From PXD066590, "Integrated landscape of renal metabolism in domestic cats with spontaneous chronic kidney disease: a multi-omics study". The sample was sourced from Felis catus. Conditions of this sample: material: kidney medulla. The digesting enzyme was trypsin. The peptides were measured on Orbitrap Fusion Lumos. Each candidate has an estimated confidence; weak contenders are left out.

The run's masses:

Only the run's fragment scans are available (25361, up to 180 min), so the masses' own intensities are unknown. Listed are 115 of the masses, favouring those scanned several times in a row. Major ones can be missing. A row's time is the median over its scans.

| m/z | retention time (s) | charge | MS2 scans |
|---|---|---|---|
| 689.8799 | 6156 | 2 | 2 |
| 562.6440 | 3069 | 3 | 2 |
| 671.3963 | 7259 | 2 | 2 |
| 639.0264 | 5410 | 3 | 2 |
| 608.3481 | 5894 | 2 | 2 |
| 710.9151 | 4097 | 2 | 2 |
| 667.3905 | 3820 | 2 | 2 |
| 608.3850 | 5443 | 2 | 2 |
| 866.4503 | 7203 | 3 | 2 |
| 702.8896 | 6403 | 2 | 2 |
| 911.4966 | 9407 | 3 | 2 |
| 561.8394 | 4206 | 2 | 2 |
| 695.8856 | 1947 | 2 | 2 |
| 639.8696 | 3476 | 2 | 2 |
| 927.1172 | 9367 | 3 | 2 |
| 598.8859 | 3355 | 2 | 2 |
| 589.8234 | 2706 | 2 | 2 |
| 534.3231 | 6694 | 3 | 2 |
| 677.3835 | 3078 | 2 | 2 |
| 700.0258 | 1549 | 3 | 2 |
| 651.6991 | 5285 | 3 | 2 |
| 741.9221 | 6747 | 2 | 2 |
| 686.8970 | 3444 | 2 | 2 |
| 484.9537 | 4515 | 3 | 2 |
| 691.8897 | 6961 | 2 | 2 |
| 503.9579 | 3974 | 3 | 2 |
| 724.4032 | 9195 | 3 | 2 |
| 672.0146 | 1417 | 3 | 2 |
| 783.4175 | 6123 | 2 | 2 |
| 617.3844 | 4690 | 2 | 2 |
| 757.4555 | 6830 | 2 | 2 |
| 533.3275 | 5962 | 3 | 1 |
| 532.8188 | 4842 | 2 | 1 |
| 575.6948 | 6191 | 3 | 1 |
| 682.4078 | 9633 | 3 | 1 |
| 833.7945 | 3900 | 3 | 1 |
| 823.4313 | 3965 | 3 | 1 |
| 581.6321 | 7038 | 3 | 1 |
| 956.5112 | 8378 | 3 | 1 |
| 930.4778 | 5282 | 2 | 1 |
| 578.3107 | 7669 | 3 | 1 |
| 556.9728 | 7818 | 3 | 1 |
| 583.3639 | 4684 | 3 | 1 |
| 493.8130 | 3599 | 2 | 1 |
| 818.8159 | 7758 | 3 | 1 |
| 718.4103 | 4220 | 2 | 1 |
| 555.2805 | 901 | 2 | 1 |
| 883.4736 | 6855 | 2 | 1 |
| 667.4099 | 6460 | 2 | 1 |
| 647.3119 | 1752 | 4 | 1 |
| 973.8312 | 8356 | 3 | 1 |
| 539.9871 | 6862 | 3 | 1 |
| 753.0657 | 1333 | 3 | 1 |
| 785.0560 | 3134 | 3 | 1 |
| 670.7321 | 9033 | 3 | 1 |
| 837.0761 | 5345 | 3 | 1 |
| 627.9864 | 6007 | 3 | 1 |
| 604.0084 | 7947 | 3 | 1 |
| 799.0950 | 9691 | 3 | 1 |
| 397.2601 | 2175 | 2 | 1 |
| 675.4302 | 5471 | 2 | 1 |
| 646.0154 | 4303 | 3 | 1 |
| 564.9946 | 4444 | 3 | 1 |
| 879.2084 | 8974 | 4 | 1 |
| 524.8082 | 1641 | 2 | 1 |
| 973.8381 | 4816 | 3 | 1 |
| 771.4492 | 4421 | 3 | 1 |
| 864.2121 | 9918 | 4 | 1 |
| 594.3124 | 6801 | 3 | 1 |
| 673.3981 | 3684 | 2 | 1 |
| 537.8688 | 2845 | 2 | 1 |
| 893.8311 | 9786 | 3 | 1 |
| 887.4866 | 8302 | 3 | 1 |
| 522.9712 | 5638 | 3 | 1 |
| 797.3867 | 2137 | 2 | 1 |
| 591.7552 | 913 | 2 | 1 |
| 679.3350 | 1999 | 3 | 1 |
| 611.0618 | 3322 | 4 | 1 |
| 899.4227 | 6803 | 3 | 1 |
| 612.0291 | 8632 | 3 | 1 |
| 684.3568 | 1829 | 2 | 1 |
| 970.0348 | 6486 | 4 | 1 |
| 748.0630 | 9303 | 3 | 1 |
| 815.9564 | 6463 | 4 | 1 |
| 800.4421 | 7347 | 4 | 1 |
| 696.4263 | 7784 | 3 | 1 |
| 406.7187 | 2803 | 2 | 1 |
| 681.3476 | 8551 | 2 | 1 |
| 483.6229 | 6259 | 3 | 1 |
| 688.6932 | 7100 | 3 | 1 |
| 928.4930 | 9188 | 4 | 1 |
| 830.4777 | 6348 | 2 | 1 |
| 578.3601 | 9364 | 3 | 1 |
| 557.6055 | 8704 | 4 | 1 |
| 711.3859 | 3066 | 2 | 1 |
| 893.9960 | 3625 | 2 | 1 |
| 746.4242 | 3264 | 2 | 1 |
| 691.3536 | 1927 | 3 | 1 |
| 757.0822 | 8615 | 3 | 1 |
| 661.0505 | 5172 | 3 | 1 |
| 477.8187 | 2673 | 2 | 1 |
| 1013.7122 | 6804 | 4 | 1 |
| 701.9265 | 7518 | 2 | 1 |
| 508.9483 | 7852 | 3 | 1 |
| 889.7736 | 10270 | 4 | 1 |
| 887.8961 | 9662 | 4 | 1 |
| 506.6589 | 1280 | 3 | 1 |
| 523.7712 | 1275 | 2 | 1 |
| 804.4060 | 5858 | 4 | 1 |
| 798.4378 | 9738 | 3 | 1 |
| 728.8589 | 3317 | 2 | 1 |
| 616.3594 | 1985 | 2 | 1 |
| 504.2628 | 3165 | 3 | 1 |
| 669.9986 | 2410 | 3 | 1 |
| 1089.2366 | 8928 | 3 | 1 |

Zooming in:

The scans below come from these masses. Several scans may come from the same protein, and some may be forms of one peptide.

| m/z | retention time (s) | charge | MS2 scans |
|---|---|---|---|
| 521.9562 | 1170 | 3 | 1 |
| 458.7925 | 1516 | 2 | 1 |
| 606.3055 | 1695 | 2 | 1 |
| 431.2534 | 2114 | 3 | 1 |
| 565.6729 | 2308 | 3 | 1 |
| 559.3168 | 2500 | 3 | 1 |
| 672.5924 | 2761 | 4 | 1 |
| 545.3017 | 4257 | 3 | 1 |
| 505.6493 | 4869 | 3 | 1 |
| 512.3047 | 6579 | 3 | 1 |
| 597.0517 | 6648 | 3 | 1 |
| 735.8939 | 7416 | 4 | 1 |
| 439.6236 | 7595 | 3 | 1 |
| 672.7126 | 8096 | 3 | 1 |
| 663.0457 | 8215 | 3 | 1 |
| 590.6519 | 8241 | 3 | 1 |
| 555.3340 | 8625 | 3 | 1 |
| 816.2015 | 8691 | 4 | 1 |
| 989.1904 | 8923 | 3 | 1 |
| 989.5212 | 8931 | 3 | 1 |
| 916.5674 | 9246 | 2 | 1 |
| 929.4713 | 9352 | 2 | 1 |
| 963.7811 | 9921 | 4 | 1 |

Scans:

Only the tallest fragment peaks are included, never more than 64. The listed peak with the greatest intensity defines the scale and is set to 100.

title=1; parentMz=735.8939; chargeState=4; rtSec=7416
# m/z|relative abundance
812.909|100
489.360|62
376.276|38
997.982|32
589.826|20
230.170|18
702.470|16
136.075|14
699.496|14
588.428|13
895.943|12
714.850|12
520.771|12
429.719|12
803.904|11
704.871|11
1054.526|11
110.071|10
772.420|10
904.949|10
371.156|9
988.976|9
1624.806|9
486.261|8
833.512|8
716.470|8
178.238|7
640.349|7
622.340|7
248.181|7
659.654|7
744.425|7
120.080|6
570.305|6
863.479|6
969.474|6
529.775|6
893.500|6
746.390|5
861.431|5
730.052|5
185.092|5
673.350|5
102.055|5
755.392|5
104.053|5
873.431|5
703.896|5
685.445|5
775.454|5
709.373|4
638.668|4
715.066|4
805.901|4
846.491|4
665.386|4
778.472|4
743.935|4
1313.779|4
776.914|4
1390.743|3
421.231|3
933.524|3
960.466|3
Marked peaks:
376.276	y1 +K(tmt)
489.360	y2 +L
588.428	y3 +V
702.470	y4 +N
833.512	y5 +M
716.470	b2 +(tmt)-EK(tmt)
589.826	b6(2+)
640.349	b7(2+) +T
704.871	b8(2+) +E
755.392	b9(2+) +T
1624.806	b10 +D
812.909	b10(2+)
861.431	b11(2+) +P
904.949	b12(2+) +S
969.474	b13(2+) +E
997.982	b14(2+) +G
1054.526	b15(2+) +L
685.445	y4-17
746.390	b9-18(2+)
803.904	b10-18(2+)
895.943	b12-18(2+)
960.466	b13-18(2+)
988.976	b14-18(2+)
185.092	int(PS)
371.156	int(PSEG)
102.055	immonium E
104.053	immonium M
136.075	immonium Y
230.170	cleaved tag
Putative peptide: (tmt)-EK(tmt)PSYDTETDPSEGLMNVLK(tmt)
Probability correct: 0.99
Source protein: Calcyclin-binding protein (CACYBP, A0ABI7WFD6)

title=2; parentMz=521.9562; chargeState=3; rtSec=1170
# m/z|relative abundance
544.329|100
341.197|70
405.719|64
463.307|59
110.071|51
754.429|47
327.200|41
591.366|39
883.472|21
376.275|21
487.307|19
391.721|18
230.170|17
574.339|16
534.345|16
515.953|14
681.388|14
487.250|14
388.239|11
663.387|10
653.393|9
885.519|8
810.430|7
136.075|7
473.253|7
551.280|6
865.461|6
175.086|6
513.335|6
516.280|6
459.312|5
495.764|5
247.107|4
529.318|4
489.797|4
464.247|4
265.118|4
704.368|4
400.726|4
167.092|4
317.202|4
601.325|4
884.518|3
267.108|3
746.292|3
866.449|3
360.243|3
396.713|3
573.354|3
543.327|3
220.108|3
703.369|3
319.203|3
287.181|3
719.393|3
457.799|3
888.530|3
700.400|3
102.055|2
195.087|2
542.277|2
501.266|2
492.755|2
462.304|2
Marked peaks:
376.275	y1 +K(tmt)
463.307	y2 +S
591.366	y3 +Q
754.429	y4 +Y
883.472	y5 +E
317.202	b1 +(tmt)-S
388.239	b2 +A
487.307	b3 +V
544.329	b4 +G
681.388	b5 +H
341.197	b5(2+)
810.430	b6 +E
405.719	b6(2+)
487.250	b7(2+) +Y
551.280	b8(2+) +Q
573.354	y3-18
574.339	y3-17
287.181	y3-18(2+)
865.461	y5-18
866.449	y5-17
396.713	b6-18(2+)
542.277	b8-18(2+)
360.243	a2
459.312	a3
653.393	a5
515.953	precursor-18(3+)
516.280	precursor-17(3+)
167.092	int(GH-28)
195.087	int(GH)
267.108	int(HE)
102.055	immonium E
110.071	immonium H
136.075	immonium Y
230.170	cleaved tag
Putative peptide: (tmt)-SAVGHEYQSK(tmt)
Probability correct: 0.99
Source protein: SH3 domain-containing protein (CTTN, A0ABI8AHT1)

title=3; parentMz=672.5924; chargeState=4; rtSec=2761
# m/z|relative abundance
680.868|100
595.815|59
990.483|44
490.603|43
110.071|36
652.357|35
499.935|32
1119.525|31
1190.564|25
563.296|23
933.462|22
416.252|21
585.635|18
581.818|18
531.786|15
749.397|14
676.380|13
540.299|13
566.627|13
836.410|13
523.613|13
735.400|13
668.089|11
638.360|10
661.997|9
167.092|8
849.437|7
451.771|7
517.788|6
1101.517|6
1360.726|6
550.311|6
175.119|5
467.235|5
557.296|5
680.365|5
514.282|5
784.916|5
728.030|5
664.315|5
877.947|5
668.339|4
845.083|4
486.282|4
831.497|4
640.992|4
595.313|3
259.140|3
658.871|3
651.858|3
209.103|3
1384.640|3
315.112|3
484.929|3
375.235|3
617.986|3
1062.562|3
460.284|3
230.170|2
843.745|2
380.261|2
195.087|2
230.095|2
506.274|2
Marked peaks:
175.119	y1 +R
375.235	y3 +VT
506.274	y4 +M
563.296	y5 +G
676.380	y6 +L
836.410	y7 +C(cam)
933.462	y8 +P
467.235	y8(2+)
990.483	y9 +G
1119.525	y10 +E
1190.564	y11 +A
664.315	y12(2+) +H
1384.640	y13 +G
831.497	b3 +(tmt)-K(tmt)ED
416.252	b3(2+)
451.771	b4(2+) +A
1062.562	b5 +C(cam)
531.786	b5(2+)
595.815	b6(2+) +Q
652.357	b7(2+) +L
1360.726	b8 +G
680.868	b8(2+)
749.397	b9(2+) +H
499.935	b9(3+)
784.916	b10(2+) +A
523.613	b10(3+)
849.437	b11(2+) +E
566.627	b11(3+)
877.947	b12(2+) +G
585.635	b12(3+)
617.986	b13(3+) +P
728.030	b16(3+) +C(cam)LG
259.140	y2-17
1101.517	y10-18
668.089	precursor-18(4+)
668.339	precursor-17(4+)
167.092	int(GH-28)
195.087	int(GH)
209.103	int(HA)
315.112	int(GPC(cam))
110.071	immonium H
230.170	cleaved tag
Putative peptide: (tmt)-K(tmt)EDAC(cam)QLGHAEGPC(cam)LGMVTR
Probability correct: 0.99
Source protein: Protein AMBP (AMBP, E1CJT2)

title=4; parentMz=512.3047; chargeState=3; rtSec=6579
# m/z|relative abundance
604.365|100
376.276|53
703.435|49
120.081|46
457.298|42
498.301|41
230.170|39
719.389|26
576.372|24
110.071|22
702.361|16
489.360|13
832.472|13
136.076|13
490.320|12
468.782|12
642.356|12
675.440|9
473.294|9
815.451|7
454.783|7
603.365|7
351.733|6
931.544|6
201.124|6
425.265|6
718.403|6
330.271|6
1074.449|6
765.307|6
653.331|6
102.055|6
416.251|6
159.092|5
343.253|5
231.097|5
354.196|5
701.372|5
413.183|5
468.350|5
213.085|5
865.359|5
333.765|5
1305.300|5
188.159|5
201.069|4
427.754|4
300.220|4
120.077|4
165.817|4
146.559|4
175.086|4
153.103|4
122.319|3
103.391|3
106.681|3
Marked peaks:
376.276	y1 +K(tmt)
490.320	y2 +N
719.389	y4 +DN
832.472	y5 +I
343.253	b1 +(tmt)-I
457.298	b2 +N
604.365	b3 +F
703.435	b4 +V
931.544	b6 +ID
473.294	y2-17
701.372	y4-18
702.361	y4-17
815.451	y5-17
576.372	a3
675.440	a4
120.081	immonium F
230.170	cleaved tag
Putative peptide: (tmt)-INFVIDNNK(tmt)
Probability correct: 0.99
Source protein: Cold shock domain containing E1 (CSDE1, A0ABI7YGP8)

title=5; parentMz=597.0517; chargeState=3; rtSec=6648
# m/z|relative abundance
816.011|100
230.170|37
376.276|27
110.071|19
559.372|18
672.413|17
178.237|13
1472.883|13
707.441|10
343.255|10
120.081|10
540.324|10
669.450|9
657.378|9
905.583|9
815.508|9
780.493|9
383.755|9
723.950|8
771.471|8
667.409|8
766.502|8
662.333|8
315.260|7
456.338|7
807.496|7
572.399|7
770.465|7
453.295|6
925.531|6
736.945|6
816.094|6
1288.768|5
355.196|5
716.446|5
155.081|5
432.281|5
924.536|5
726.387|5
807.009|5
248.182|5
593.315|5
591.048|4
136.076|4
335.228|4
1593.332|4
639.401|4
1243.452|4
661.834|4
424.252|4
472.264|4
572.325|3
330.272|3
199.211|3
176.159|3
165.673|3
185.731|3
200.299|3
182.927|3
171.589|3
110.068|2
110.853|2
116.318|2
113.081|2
Marked peaks:
376.276	y1 +K(tmt)
905.583	y4 +GK(tmt)D
453.295	y4(2+)
559.372	y6(2+) +VI
667.409	y8(2+) +TD
723.950	y9(2+) +L
343.255	b1 +(tmt)-L
456.338	b2 +L
672.413	b4 +TD
707.441	b9(2+)
315.260	a1
591.048	precursor-18(3+)
230.170	cleaved tag
Putative peptide: (tmt)-LLTDVIGK(tmt)DK(tmt)
Probability correct: 0.99
Source protein: 2-amino-3-carboxymuconate-6-semialdehyde decarboxylase (ACMSD, A0ABI7Y5Y0)

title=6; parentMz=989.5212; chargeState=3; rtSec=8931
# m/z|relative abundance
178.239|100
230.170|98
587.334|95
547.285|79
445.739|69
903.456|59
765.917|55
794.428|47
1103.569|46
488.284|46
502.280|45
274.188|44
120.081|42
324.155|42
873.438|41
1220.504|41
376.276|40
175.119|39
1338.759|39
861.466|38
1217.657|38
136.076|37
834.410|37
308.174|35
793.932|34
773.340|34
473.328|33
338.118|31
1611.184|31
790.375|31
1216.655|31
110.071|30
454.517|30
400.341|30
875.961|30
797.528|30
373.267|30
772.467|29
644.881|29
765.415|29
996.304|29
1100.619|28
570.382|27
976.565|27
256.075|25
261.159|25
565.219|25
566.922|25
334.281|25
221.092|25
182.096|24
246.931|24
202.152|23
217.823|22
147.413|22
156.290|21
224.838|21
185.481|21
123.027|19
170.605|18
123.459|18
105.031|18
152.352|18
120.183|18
Marked peaks:
175.119	y1 +R
274.188	y2 +V
547.285	y5 +SGE
790.375	y7 +QD
903.456	y8 +L
1103.569	y10 +SL
1216.655	y11 +L
308.174	b3(2+) +(tmt)-RND
445.739	b5(2+) +FQ
502.280	b6(2+) +L
587.334	b8(2+) +IG
765.917	b11(2+) +IQ(deam)D
794.428	b12(2+) +G
875.961	b13(2+) +Y
773.340	y7-17
873.438	b5-17
120.081	immonium F
136.076	immonium Y
230.170	cleaved tag
1217.657	y11 isotope
Putative peptide: (tmt)-RNDFQLIGIQ(deam)DGYLSLLQDSGEVR
Probability correct: 0.60
Also possible: (tmt)-RNDFQLIGIQDGYLSLLQDSGEVR as its M+1 isotope, 0.30
A deamidated peptide is hard to tell from a heavier isotope of the unmodified one.
Source protein: Eukaryotic translation initiation factor 5A (EIF5A, A0ABI7XWN2)

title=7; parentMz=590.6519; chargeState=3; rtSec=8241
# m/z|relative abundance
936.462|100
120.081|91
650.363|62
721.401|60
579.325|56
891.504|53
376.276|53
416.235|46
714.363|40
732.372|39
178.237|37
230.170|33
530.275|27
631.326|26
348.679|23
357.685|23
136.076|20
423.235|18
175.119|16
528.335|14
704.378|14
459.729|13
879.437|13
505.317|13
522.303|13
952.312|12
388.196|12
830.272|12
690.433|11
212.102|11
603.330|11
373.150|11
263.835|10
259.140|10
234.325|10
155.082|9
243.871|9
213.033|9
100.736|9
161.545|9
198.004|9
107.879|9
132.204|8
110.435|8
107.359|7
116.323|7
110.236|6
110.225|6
Marked peaks:
175.119	y1 +R
423.235	y3 +FT
522.303	y4 +V
579.325	y5 +G
650.363	y6 +A
721.401	y7 +A
891.504	y9 +GL
416.235	b2 +(tmt)-AN(deam)
530.275	b3 +N
631.326	b4 +T
732.372	b5 +T
879.437	b6 +F
936.462	b7 +G
259.140	y2-17
704.378	y7-17
714.363	b5-18
603.330	a4
120.081	immonium F
230.170	cleaved tag
Putative peptide: (tmt)-AN(deam)NTTFGLAAGVFTR
Probability correct: 0.95
Source protein: Aldehyde dehydrogenase domain-containing protein (ALDH9A1, A0ABI7W1M2)

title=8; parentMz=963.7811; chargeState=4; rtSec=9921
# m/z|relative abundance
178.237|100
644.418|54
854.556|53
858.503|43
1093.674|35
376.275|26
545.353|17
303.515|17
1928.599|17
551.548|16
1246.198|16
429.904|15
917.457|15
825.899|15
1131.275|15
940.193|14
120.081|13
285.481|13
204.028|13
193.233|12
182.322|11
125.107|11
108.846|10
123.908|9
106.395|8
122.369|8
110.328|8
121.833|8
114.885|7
Marked peaks:
376.275	y1 +K(tmt)
858.503	y5
545.353	b3 +(tmt)-ITT
644.418	b4 +V
854.556	b6 +PL
1093.674	b9 +PAA
Putative peptide: (tmt)-ITTVPLPAAPNIPIIDYEVSISGEWSPWQAK(tmt) as its M+1 isotope
Probability correct: 0.60
Source protein: AAA+ ATPase domain-containing protein (DYNC1H1, A0ABI7XU61), if the peptide is right

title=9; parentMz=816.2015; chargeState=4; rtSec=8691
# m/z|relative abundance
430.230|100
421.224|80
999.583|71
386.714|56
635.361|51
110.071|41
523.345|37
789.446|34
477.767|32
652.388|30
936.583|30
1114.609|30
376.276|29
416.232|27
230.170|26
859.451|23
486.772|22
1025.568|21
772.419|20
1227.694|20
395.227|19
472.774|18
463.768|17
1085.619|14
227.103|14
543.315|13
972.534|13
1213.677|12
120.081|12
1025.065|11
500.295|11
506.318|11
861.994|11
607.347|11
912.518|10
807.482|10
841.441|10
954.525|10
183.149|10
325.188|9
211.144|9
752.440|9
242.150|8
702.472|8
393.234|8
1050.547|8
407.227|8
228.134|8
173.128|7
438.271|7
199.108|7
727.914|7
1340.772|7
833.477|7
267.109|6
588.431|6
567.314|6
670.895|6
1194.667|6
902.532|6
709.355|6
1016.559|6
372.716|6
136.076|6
Marked peaks:
376.276	y1 +K(tmt)
523.345	y2 +F
652.388	y3 +E
789.446	y4 +H
395.227	y4(2+)
902.532	y5 +I
999.583	y6 +P
500.295	y6(2+)
1114.609	y7 +D
1227.694	y8 +I
1340.772	y9 +L
670.895	y9(2+)
727.914	y10(2+) +N
1025.065	y16(2+)
393.234	b1 +(tmt)-Y
506.318	b2 +I
635.361	b3 +E
772.419	b4 +H
386.714	b4(2+)
859.451	b5 +S
430.230	b5(2+)
972.534	b6 +I
486.772	b6(2+)
1085.619	b7 +L
543.315	b7(2+)
1213.677	b8 +Q
607.347	b8(2+)
1016.559	y16-17(2+)
841.441	b5-18
421.224	b5-18(2+)
954.525	b6-18
477.767	b6-18(2+)
183.149	int(PL-28)
199.108	int(PE-28)
211.144	int(PL)
227.103	int(PE)
228.134	int(LN)
242.150	int(LQ)
267.109	int(EH)
325.188	int(PLN)
438.271	int(PLNL)
110.071	immonium H
120.081	immonium F
136.076	immonium Y
230.170	cleaved tag
1025.568	y16(2+) isotope
Putative peptide: (tmt)-YIEHSILQPETGPLNLIDPIHEFK(tmt)
Probability correct: 0.99
Source protein: SAM domain-containing protein (SAMD9L, A0ABI7WMZ1)

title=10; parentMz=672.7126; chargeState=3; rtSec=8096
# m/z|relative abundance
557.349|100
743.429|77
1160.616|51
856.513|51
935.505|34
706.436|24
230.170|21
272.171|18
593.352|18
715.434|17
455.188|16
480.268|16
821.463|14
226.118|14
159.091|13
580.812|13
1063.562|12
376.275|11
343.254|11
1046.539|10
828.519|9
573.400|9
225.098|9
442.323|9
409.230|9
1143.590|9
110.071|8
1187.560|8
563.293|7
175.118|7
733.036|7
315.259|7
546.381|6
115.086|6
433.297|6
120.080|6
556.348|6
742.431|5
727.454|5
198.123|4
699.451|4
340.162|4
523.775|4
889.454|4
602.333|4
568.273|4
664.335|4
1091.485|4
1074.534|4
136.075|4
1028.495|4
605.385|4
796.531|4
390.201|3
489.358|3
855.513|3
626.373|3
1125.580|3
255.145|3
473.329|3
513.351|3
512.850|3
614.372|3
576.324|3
Marked peaks:
175.118	y1 +R
272.171	y2 +P
409.230	y3 +H
480.268	y4 +A
593.352	y5 +L
706.436	y6 +L
821.463	y7 +D
935.505	y8 +N
1063.562	y9 +Q
1160.616	y10 +P
580.812	y10(2+)
343.254	b1 +(tmt)-I
442.323	b2 +V
557.349	b3 +D
743.429	b4 +W
856.513	b5 +L
255.145	y2-17
576.324	y5-17
1046.539	y9-17
523.775	y9-17(2+)
1143.590	y10-17
315.259	a1
715.434	a4
828.519	a5
198.123	int(PQ-28)
226.118	int(PQ)
340.162	int(PQN)
455.188	int(PQND)
568.273	int(PQNDL)
110.071	immonium H
159.091	immonium W
230.170	cleaved tag
Putative peptide: (tmt)-IVDWLPQNDLLAHPR
Probability correct: 0.99
Source protein: glucuronosyltransferase (UGT3A2, A0ABI7Y1P7)

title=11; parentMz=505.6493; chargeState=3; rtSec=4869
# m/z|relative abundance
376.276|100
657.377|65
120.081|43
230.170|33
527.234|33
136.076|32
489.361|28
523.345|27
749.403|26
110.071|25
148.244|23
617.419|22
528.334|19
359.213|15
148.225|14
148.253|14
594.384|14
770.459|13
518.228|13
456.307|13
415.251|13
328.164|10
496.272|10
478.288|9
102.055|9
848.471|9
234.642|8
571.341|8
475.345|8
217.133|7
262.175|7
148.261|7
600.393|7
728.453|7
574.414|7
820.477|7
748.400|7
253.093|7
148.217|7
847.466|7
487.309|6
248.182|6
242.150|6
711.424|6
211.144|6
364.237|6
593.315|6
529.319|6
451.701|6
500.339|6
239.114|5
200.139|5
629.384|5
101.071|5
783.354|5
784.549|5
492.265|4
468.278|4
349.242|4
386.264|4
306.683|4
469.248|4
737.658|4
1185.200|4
Marked peaks:
376.276	y1 +K(tmt)
489.361	y2 +L
617.419	y3 +Q
415.251	b2 +(tmt)-GQ
528.334	b3 +L
657.377	b4 +E
770.459	b5 +L
600.393	y3-17
728.453	y4-17
500.339	a3
629.384	a4
101.071	immonium Q
102.055	immonium E
230.170	cleaved tag
Putative peptide: (tmt)-GQLELQQLK(tmt)
Probability correct: 0.99
Source protein: SH3 domain-containing protein (BCAR1, A0ABI7W590)

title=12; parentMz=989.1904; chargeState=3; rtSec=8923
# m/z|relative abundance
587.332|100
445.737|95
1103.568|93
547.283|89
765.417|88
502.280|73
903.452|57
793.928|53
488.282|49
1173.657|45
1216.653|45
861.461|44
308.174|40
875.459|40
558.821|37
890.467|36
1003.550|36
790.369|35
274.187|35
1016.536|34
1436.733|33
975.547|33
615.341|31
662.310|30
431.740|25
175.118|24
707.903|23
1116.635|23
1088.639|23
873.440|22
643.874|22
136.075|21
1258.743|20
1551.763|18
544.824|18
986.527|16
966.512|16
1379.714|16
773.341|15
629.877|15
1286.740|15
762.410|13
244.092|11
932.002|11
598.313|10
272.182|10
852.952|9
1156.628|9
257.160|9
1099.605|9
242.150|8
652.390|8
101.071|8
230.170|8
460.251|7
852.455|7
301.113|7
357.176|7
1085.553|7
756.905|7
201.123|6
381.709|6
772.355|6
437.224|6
Marked peaks:
175.118	y1 +R
274.187	y2 +V
460.251	y4 +GE
547.283	y5 +S
662.310	y6 +D
790.369	y7 +Q
903.452	y8 +L
1016.536	y9 +L
1103.568	y10 +S
1216.653	y11 +L
1379.714	y12 +Y
1436.733	y13 +G
1551.763	y14 +D
615.341	b3 +(tmt)-RND
308.174	b3(2+)
762.410	b4 +F
381.709	b4(2+)
890.467	b5 +Q
445.737	b5(2+)
1003.550	b6 +L
502.280	b6(2+)
1116.635	b7 +I
558.821	b7(2+)
1173.657	b8 +G
587.332	b8(2+)
1286.740	b9 +I
643.874	b9(2+)
707.903	b10(2+) +Q
765.417	b11(2+) +D
793.928	b12(2+) +G
875.459	b13(2+) +Y
932.002	b14(2+) +L
257.160	y2-17
772.355	y7-18
773.341	y7-17
1085.553	y10-18
242.150	b2-17(2+)
598.313	b3-17
873.440	b5-17
437.224	b5-17(2+)
986.527	b6-17
1099.605	b7-17
1156.628	b8-17
756.905	b11-17(2+)
966.512	b15-18(2+)
1088.639	a7
1258.743	a9
201.123	int(LS)
244.092	int(QD)
301.113	int(QDG)
357.176	int(IQD)
101.071	immonium Q
136.075	immonium Y
230.170	cleaved tag
Putative peptide: (tmt)-RNDFQLIGIQDGYLSLLQDSGEVR
Probability correct: 0.99
Source protein: Eukaryotic translation initiation factor 5A (EIF5A, A0ABI7XWN2)

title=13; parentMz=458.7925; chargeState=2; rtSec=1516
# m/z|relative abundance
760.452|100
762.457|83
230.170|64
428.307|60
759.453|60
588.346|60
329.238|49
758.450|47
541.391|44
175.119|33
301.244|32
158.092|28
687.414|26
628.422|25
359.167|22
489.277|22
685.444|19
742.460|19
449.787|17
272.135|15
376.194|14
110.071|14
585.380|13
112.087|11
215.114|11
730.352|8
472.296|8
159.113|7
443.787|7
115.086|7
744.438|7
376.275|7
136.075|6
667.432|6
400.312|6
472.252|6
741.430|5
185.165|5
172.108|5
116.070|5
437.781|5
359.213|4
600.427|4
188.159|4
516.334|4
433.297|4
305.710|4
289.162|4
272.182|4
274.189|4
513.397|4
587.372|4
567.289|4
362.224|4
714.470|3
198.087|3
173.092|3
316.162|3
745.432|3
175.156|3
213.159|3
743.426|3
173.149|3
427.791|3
Marked peaks:
175.119	y1 +R
289.162	y3 +GG
376.194	y4 +S
489.277	y5 +I
588.346	y6 +V
329.238	b1 +(tmt)-V
428.307	b2 +V
541.391	b3 +I
628.422	b4 +S
685.444	b5 +G
742.460	b6 +G
158.092	y1-17
215.114	y2-17
272.135	y3-17
359.167	y4-17
472.252	y5-17
667.432	b5-18
301.244	a1
400.312	a2
513.397	a3
600.427	a4
714.470	a6
449.787	precursor-18(2+)
185.165	int(VI-28)
213.159	int(VI)
112.087	immonium R-17
230.170	cleaved tag
Putative peptide: (tmt)-VVISGGR
Probability correct: 0.99
Source protein: Electron transfer flavoprotein subunit alpha, mitochondrial (ETFA, A0ABI7Y222)

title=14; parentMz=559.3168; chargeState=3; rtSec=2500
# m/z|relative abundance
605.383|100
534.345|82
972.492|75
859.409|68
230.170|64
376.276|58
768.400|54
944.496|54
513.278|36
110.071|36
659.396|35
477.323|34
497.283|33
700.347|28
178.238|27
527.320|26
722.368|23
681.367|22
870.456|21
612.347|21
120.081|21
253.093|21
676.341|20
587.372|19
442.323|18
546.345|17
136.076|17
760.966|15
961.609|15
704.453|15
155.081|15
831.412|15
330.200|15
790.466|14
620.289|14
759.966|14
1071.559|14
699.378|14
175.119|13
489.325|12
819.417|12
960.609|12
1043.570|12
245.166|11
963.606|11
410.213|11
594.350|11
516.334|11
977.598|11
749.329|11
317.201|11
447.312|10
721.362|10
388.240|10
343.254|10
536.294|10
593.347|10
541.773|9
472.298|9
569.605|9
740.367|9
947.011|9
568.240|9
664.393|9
Marked peaks:
376.276	y1 +K(tmt)
477.323	y2 +T
534.345	y3 +G
605.383	y4 +A
704.453	y5 +V
513.278	b5
612.347	b6 +V
699.378	b7 +S
859.409	b8 +C(cam)
972.492	b9 +L
1071.559	b10 +V
516.334	y3-18
587.372	y4-18
681.367	b7-18
831.412	a8
944.496	a9
1043.570	a10
230.170	cleaved tag
Putative peptide: RLGGEVSC(cam)LVAGTK(tmt)
Probability correct: 0.99
Source protein: Electron transfer flavoprotein subunit alpha, mitochondrial (ETFA, A0ABI7Y222)

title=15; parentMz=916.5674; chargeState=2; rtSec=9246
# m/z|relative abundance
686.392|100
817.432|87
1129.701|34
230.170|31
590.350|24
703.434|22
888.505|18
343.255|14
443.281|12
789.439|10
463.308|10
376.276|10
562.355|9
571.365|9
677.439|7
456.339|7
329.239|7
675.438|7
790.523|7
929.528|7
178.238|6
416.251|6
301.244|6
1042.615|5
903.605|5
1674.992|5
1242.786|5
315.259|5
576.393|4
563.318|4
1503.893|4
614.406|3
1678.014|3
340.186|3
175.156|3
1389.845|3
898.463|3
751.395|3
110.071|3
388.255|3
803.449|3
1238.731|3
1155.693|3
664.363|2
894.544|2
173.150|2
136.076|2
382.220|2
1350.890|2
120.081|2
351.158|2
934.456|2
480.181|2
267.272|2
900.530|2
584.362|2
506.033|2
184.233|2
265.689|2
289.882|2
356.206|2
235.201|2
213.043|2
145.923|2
Marked peaks:
376.276	y1 +K(tmt)
463.308	y2 +S
576.393	y3 +L
677.439	y4 +T
790.523	y5 +I
903.605	y6 +I
1129.701	y8 +PE
1242.786	y9 +L
1389.845	y10 +F
1503.893	y11 +N
329.239	b1 +(tmt)-V
443.281	b2 +N
590.350	b3 +F
703.434	b4 +L
929.528	b6 +PE
1042.615	b7 +I
1155.693	b8 +I
1238.731	b9-18
301.244	a1
562.355	a3
675.438	a4
340.186	int(LPE)
120.081	immonium F
230.170	cleaved tag
Putative peptide: (tmt)-VNFLPEIITLSK(tmt)
Probability correct: 0.99
Source protein: AAA+ ATPase domain-containing protein (DYNC1H1, A0ABI7XU61)

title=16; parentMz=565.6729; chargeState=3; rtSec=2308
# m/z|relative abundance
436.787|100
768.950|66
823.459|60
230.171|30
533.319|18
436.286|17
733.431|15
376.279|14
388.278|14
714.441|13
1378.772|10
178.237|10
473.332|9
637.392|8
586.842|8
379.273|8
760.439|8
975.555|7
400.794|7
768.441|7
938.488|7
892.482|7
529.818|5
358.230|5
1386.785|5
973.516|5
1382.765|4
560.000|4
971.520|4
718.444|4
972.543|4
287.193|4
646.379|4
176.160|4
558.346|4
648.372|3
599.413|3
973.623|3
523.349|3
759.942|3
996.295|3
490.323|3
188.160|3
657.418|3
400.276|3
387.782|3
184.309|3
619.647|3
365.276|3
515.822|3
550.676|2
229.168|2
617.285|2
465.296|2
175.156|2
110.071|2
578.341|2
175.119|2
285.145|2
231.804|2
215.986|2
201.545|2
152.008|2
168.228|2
Marked peaks:
376.279	y1 +K(tmt)
523.349	y2 +F
637.392	y3 +N
823.459	y5 +GE
938.488	y6 +N(deam)
648.372	y7(2+) +K(tmt)
287.193	b1 +(tmt)-G
400.276	b2 +L
379.273	b3(2+) +K(tmt)
436.787	b4(2+) +N(deam)
465.296	b5(2+) +G
529.818	b6(2+) +E
586.842	b7(2+) +N
560.000	precursor-17(3+)
230.171	cleaved tag
Putative peptide: (tmt)-GLK(tmt)N(deam)GENFK(tmt)
Probability correct: 0.99
Source protein: Electron transfer flavoprotein subunit alpha, mitochondrial (ETFA, A0ABI7Y222)

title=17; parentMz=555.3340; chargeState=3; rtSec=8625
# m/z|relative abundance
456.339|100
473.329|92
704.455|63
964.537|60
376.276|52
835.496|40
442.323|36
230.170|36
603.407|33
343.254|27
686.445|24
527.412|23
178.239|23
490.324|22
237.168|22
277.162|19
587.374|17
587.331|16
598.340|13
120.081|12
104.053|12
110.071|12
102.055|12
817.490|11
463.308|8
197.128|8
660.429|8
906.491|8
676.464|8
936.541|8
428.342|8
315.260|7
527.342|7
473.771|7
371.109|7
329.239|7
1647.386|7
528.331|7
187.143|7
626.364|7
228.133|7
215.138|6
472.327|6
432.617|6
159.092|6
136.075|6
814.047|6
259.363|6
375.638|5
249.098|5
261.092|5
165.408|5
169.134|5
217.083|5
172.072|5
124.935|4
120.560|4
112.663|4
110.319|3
Marked peaks:
376.276	y1 +K(tmt)
473.329	y2 +P
237.168	y2(2+)
587.374	y3 +N
343.254	b1 +(tmt)-L
490.324	b2 +F
603.407	b3 +L
704.455	b4 +T
835.496	b5 +M
964.537	b6 +E
686.445	b4-18
817.490	b5-18
315.260	a1
676.464	a4
936.541	a6
187.143	int(LT-28)
197.128	int(LT-18)
215.138	int(LT)
228.133	int(IN)
261.092	int(ME)
102.055	immonium E
104.053	immonium M
120.081	immonium F
230.170	cleaved tag
Putative peptide: (tmt)-LFLTMEINPK(tmt)
Probability correct: 0.99
Source protein: AAA+ ATPase domain-containing protein (DYNC1H1, A0ABI7XU61)

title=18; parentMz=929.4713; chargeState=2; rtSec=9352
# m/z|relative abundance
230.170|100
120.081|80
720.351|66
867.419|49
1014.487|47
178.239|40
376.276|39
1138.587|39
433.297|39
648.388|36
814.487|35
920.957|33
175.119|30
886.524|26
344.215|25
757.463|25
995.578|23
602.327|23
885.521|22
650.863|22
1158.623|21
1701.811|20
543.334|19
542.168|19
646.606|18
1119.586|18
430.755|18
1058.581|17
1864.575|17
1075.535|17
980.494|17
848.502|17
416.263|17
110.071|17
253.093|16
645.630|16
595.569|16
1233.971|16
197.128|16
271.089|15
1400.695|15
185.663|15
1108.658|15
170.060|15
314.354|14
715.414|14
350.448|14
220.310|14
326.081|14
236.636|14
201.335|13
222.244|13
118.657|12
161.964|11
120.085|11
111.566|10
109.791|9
Marked peaks:
175.119	y1 +R
602.327	y6
1138.587	y10
1400.695	y12 +FD
344.215	b1 +(tmt)-N
720.351	b4 +NFD
867.419	b5 +F
1014.487	b6 +F
920.957	precursor-17(2+)
120.081	immonium F
230.170	cleaved tag
Putative peptide: (tmt)-NNFDFFIEEALGGR
Probability correct: 0.99
Source protein: a variant or close relative of glucuronosyltransferase (UGT3A2, A0ABI7Y1P7)
Probable co-eluting peptide: (tmt)-VVDTLGAGDTFNASVIFSLSQGK(tmt) [z=3] - y1 376.276, y2 433.297, b3 543.334, y4 648.388, b5 757.463, b6 814.487, y6 848.502, b7 885.521, y7 995.578, y8 1108.658, b10 1158.623

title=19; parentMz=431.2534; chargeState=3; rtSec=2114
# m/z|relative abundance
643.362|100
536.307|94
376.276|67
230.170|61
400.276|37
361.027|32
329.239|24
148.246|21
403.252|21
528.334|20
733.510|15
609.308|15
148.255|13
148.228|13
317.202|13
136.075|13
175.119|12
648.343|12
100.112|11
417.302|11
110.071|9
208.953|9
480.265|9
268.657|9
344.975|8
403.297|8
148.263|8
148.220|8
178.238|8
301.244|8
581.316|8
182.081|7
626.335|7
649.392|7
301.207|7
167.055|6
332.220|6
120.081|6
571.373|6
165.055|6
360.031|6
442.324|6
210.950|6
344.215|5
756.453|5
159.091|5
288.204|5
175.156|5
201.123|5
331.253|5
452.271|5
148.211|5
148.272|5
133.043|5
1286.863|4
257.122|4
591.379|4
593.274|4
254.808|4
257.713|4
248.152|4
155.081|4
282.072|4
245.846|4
Marked peaks:
376.276	y1 +K(tmt)
536.307	y2 +C(cam)
268.657	y2(2+)
649.392	y3 +L
329.239	b1 +(tmt)-V
400.276	b2 +A
528.334	b3 +Q
643.362	b4 +D
756.453	b5 +L
626.335	b4-17
301.244	a1
133.043	immonium C(cam)
230.170	cleaved tag
Putative peptide: (tmt)-VAQDLC(cam)K(tmt)
Probability correct: 0.95
Source protein: Electron transfer flavoprotein subunit alpha, mitochondrial (ETFA, A0ABI7Y222)

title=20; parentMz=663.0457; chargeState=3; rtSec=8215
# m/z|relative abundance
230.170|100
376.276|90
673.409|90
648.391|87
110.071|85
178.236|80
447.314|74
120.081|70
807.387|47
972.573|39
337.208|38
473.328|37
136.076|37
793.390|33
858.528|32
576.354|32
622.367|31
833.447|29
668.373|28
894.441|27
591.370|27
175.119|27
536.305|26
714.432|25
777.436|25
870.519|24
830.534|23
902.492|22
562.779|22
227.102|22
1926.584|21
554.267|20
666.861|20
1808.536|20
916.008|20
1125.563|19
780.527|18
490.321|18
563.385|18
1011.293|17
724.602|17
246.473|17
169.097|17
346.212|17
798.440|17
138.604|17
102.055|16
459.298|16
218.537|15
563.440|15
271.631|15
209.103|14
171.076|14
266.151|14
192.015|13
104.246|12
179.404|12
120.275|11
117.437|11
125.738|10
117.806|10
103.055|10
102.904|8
Marked peaks:
376.276	y1 +K(tmt)
447.314	y2 +A
576.354	y3 +E
673.409	y4 +P
337.208	y4(2+)
490.321	b2 +(tmt)-FL
591.370	b3 +T
648.391	b4 +G
858.528	b6 +PL
972.573	b7 +N
830.534	a6
102.055	immonium E
120.081	immonium F
230.170	cleaved tag
Putative peptide: (tmt)-FLTGPLNLNDPEAK(tmt)
Probability correct: 0.99
Source protein: Vacuolar fusion protein CCZ1 homolog (CCZ1, A0ABI7WMH6)

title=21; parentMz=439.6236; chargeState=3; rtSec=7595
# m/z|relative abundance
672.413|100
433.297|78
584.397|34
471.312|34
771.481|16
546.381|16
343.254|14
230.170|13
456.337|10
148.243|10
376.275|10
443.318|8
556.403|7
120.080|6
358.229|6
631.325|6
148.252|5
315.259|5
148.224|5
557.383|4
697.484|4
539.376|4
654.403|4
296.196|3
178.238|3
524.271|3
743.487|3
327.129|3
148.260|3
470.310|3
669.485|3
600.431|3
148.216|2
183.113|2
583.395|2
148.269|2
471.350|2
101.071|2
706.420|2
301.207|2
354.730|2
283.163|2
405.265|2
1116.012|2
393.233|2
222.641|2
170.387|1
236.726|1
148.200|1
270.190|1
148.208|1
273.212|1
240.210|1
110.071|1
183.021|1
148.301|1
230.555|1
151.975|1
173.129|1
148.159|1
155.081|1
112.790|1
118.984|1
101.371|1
Relative to scan 5, the neutral mass is about 472.28 Da lighter. Recurring here: scan 5's b1, b2, b4 and y1. Shifted by that mass: scan 5's y4 to 433.297 (y2 here).
Marked peaks:
376.275	y1 +K(tmt)
433.297	y2 +G
546.381	y3 +I
343.254	b1 +(tmt)-L
456.337	b2 +L
557.383	b3 +T
672.413	b4 +D
771.481	b5 +V
539.376	b3-18
654.403	b4-18
315.259	a1
743.487	a5
230.170	cleaved tag
Putative peptide: (tmt)-LLTDVIGK(tmt)
Probability correct: 0.99
Source protein: 2-amino-3-carboxymuconate-6-semialdehyde decarboxylase (ACMSD, A0ABI7Y5Y0)

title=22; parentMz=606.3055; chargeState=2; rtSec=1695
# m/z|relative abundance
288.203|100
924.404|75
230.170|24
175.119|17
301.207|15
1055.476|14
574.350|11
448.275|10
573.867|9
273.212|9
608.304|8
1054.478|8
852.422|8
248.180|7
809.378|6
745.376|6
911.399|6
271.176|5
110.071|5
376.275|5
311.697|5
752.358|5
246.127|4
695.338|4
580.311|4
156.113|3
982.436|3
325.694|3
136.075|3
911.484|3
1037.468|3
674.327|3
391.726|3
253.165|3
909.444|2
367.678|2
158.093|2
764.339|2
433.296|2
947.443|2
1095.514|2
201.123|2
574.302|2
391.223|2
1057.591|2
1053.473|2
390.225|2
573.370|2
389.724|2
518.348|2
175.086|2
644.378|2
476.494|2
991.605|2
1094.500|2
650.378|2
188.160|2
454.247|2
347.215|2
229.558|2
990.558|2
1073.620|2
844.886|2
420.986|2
Marked peaks:
175.119	y1 +R
288.203	y2 +I
764.339	y7
911.399	y8 +F
301.207	b1 +(tmt)-A
448.275	b2 +F
608.304	b3 +C(cam)
695.338	b4 +S
752.358	b5 +G
809.378	b6 +G
924.404	b7 +D
158.093	y1-17
271.176	y2-17
273.212	a1
580.311	a3
230.170	cleaved tag
Putative peptide: (tmt)-AFC(cam)SGGDIR
Probability correct: 0.99
Source protein: 3-hydroxyisobutyryl-CoA hydrolase (HIBCH, A0ABI7ZCK7)

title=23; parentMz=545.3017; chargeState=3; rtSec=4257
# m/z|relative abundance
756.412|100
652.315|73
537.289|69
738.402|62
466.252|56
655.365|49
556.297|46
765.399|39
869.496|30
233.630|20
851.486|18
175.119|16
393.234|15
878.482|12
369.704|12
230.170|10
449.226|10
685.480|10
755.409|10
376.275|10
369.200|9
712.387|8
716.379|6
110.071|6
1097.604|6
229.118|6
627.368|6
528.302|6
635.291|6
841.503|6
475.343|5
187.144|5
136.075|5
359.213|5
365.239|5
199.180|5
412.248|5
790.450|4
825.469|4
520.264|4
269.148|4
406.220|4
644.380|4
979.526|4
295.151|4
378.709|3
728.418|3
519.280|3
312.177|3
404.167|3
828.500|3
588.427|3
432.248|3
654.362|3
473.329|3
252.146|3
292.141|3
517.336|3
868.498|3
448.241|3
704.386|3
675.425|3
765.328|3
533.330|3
Marked peaks:
175.119	y1 +R
312.177	y2 +H
369.200	y3 +G
466.252	y4 +P
233.630	y4(2+)
537.289	y5 +A
269.148	y5(2+)
652.315	y6 +D
765.399	y7 +I
878.482	y8 +I
979.526	y9 +T
393.234	b1 +(tmt)-Y
556.297	b2 +Y
655.365	b3 +V
756.412	b4 +T
869.496	b5 +I
1097.604	b7 +ID
295.151	y2-17
448.241	y4-18
449.226	y4-17
520.264	y5-17
635.291	y6-17
738.402	b4-18
851.486	b5-18
365.239	a1
528.302	a2
627.368	a3
728.418	a4
841.503	a5
229.118	int(ID)
292.141	int(PGH)
110.071	immonium H
136.075	immonium Y
230.170	cleaved tag
Putative peptide: (tmt)-YYVTIIDAPGHR
Probability correct: 0.99
Source protein: Elongation factor 1-alpha 1 (EEF1A1, Q66RN5)

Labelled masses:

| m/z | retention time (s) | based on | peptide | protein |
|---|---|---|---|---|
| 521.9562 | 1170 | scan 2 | (tmt)-SAVGHEYQSK(tmt) | CTTN |
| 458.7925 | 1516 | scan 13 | (tmt)-VVISGGR | ETFA |
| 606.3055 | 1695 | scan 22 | (tmt)-AFC(cam)SGGDIR | HIBCH |
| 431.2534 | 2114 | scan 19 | (tmt)-VAQDLC(cam)K(tmt) | ETFA |
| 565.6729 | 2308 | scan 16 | (tmt)-GLK(tmt)N(deam)GENFK(tmt) | ETFA |
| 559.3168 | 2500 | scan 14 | RLGGEVSC(cam)LVAGTK(tmt) | ETFA |
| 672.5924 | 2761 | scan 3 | (tmt)-K(tmt)EDAC(cam)QLGHAEGPC(cam)LGMVTR | AMBP |
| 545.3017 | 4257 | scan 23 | (tmt)-YYVTIIDAPGHR | EEF1A1 |
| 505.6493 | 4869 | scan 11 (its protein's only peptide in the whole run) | (tmt)-GQLELQQLK(tmt) | BCAR1 (rests on one peptide) |
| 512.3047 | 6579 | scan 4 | (tmt)-INFVIDNNK(tmt) | CSDE1 |
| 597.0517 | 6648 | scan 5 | (tmt)-LLTDVIGK(tmt)DK(tmt) | ACMSD |
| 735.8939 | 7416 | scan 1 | (tmt)-EK(tmt)PSYDTETDPSEGLMNVLK(tmt) | CACYBP |
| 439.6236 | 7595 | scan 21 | (tmt)-LLTDVIGK(tmt) | ACMSD |
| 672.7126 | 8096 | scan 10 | (tmt)-IVDWLPQNDLLAHPR | UGT3A2 |
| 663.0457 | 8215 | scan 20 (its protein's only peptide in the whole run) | (tmt)-FLTGPLNLNDPEAK(tmt) | CCZ1 (rests on one peptide) |
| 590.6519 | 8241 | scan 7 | (tmt)-AN(deam)NTTFGLAAGVFTR | ALDH9A1 |
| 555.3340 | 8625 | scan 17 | (tmt)-LFLTMEINPK(tmt) | DYNC1H1 |
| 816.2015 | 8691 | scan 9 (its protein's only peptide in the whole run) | (tmt)-YIEHSILQPETGPLNLIDPIHEFK(tmt) | SAMD9L (rests on one peptide) |
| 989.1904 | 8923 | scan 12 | (tmt)-RNDFQLIGIQDGYLSLLQDSGEVR | EIF5A |
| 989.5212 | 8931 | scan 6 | (tmt)-RNDFQLIGIQ(deam)DGYLSLLQDSGEVR (uncertain) | EIF5A |
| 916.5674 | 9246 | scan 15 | (tmt)-VNFLPEIITLSK(tmt) | DYNC1H1 |
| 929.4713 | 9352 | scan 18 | (tmt)-NNFDFFIEEALGGR | a variant or close relative of UGT3A2 |
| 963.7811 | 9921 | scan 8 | (tmt)-ITTVPLPAAPNIPIIDYEVSISGEWSPWQAK(tmt) as its M+1 isotope (uncertain) | DYNC1H1, if the peptide is right |

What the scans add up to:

- Scans 5 and 21: 2 peptides of 2-amino-3-carboxymuconate-6-semialdehyde decarboxylase (ACMSD, A0ABI7Y5Y0). These scans cover residues 276-285 of its 336 residues.
- Scans 10 and 18: 2 peptides of glucuronosyltransferase (UGT3A2, A0ABI7Y1P7) or of its close relatives.
- Scans 13, 14, 16 and 19: 4 peptides of Electron transfer flavoprotein subunit alpha, mitochondrial (ETFA, A0ABI7Y222). These scans cover residues 131-144, 148-154 and 302-317 of its 418 residues.
- Scans 15 and 17: 2 peptides of AAA+ ATPase domain-containing protein (DYNC1H1, A0ABI7XU61). These scans cover residues 737-748 and 4124-4133 of its 4447 residues. Scan 8 may belong here too.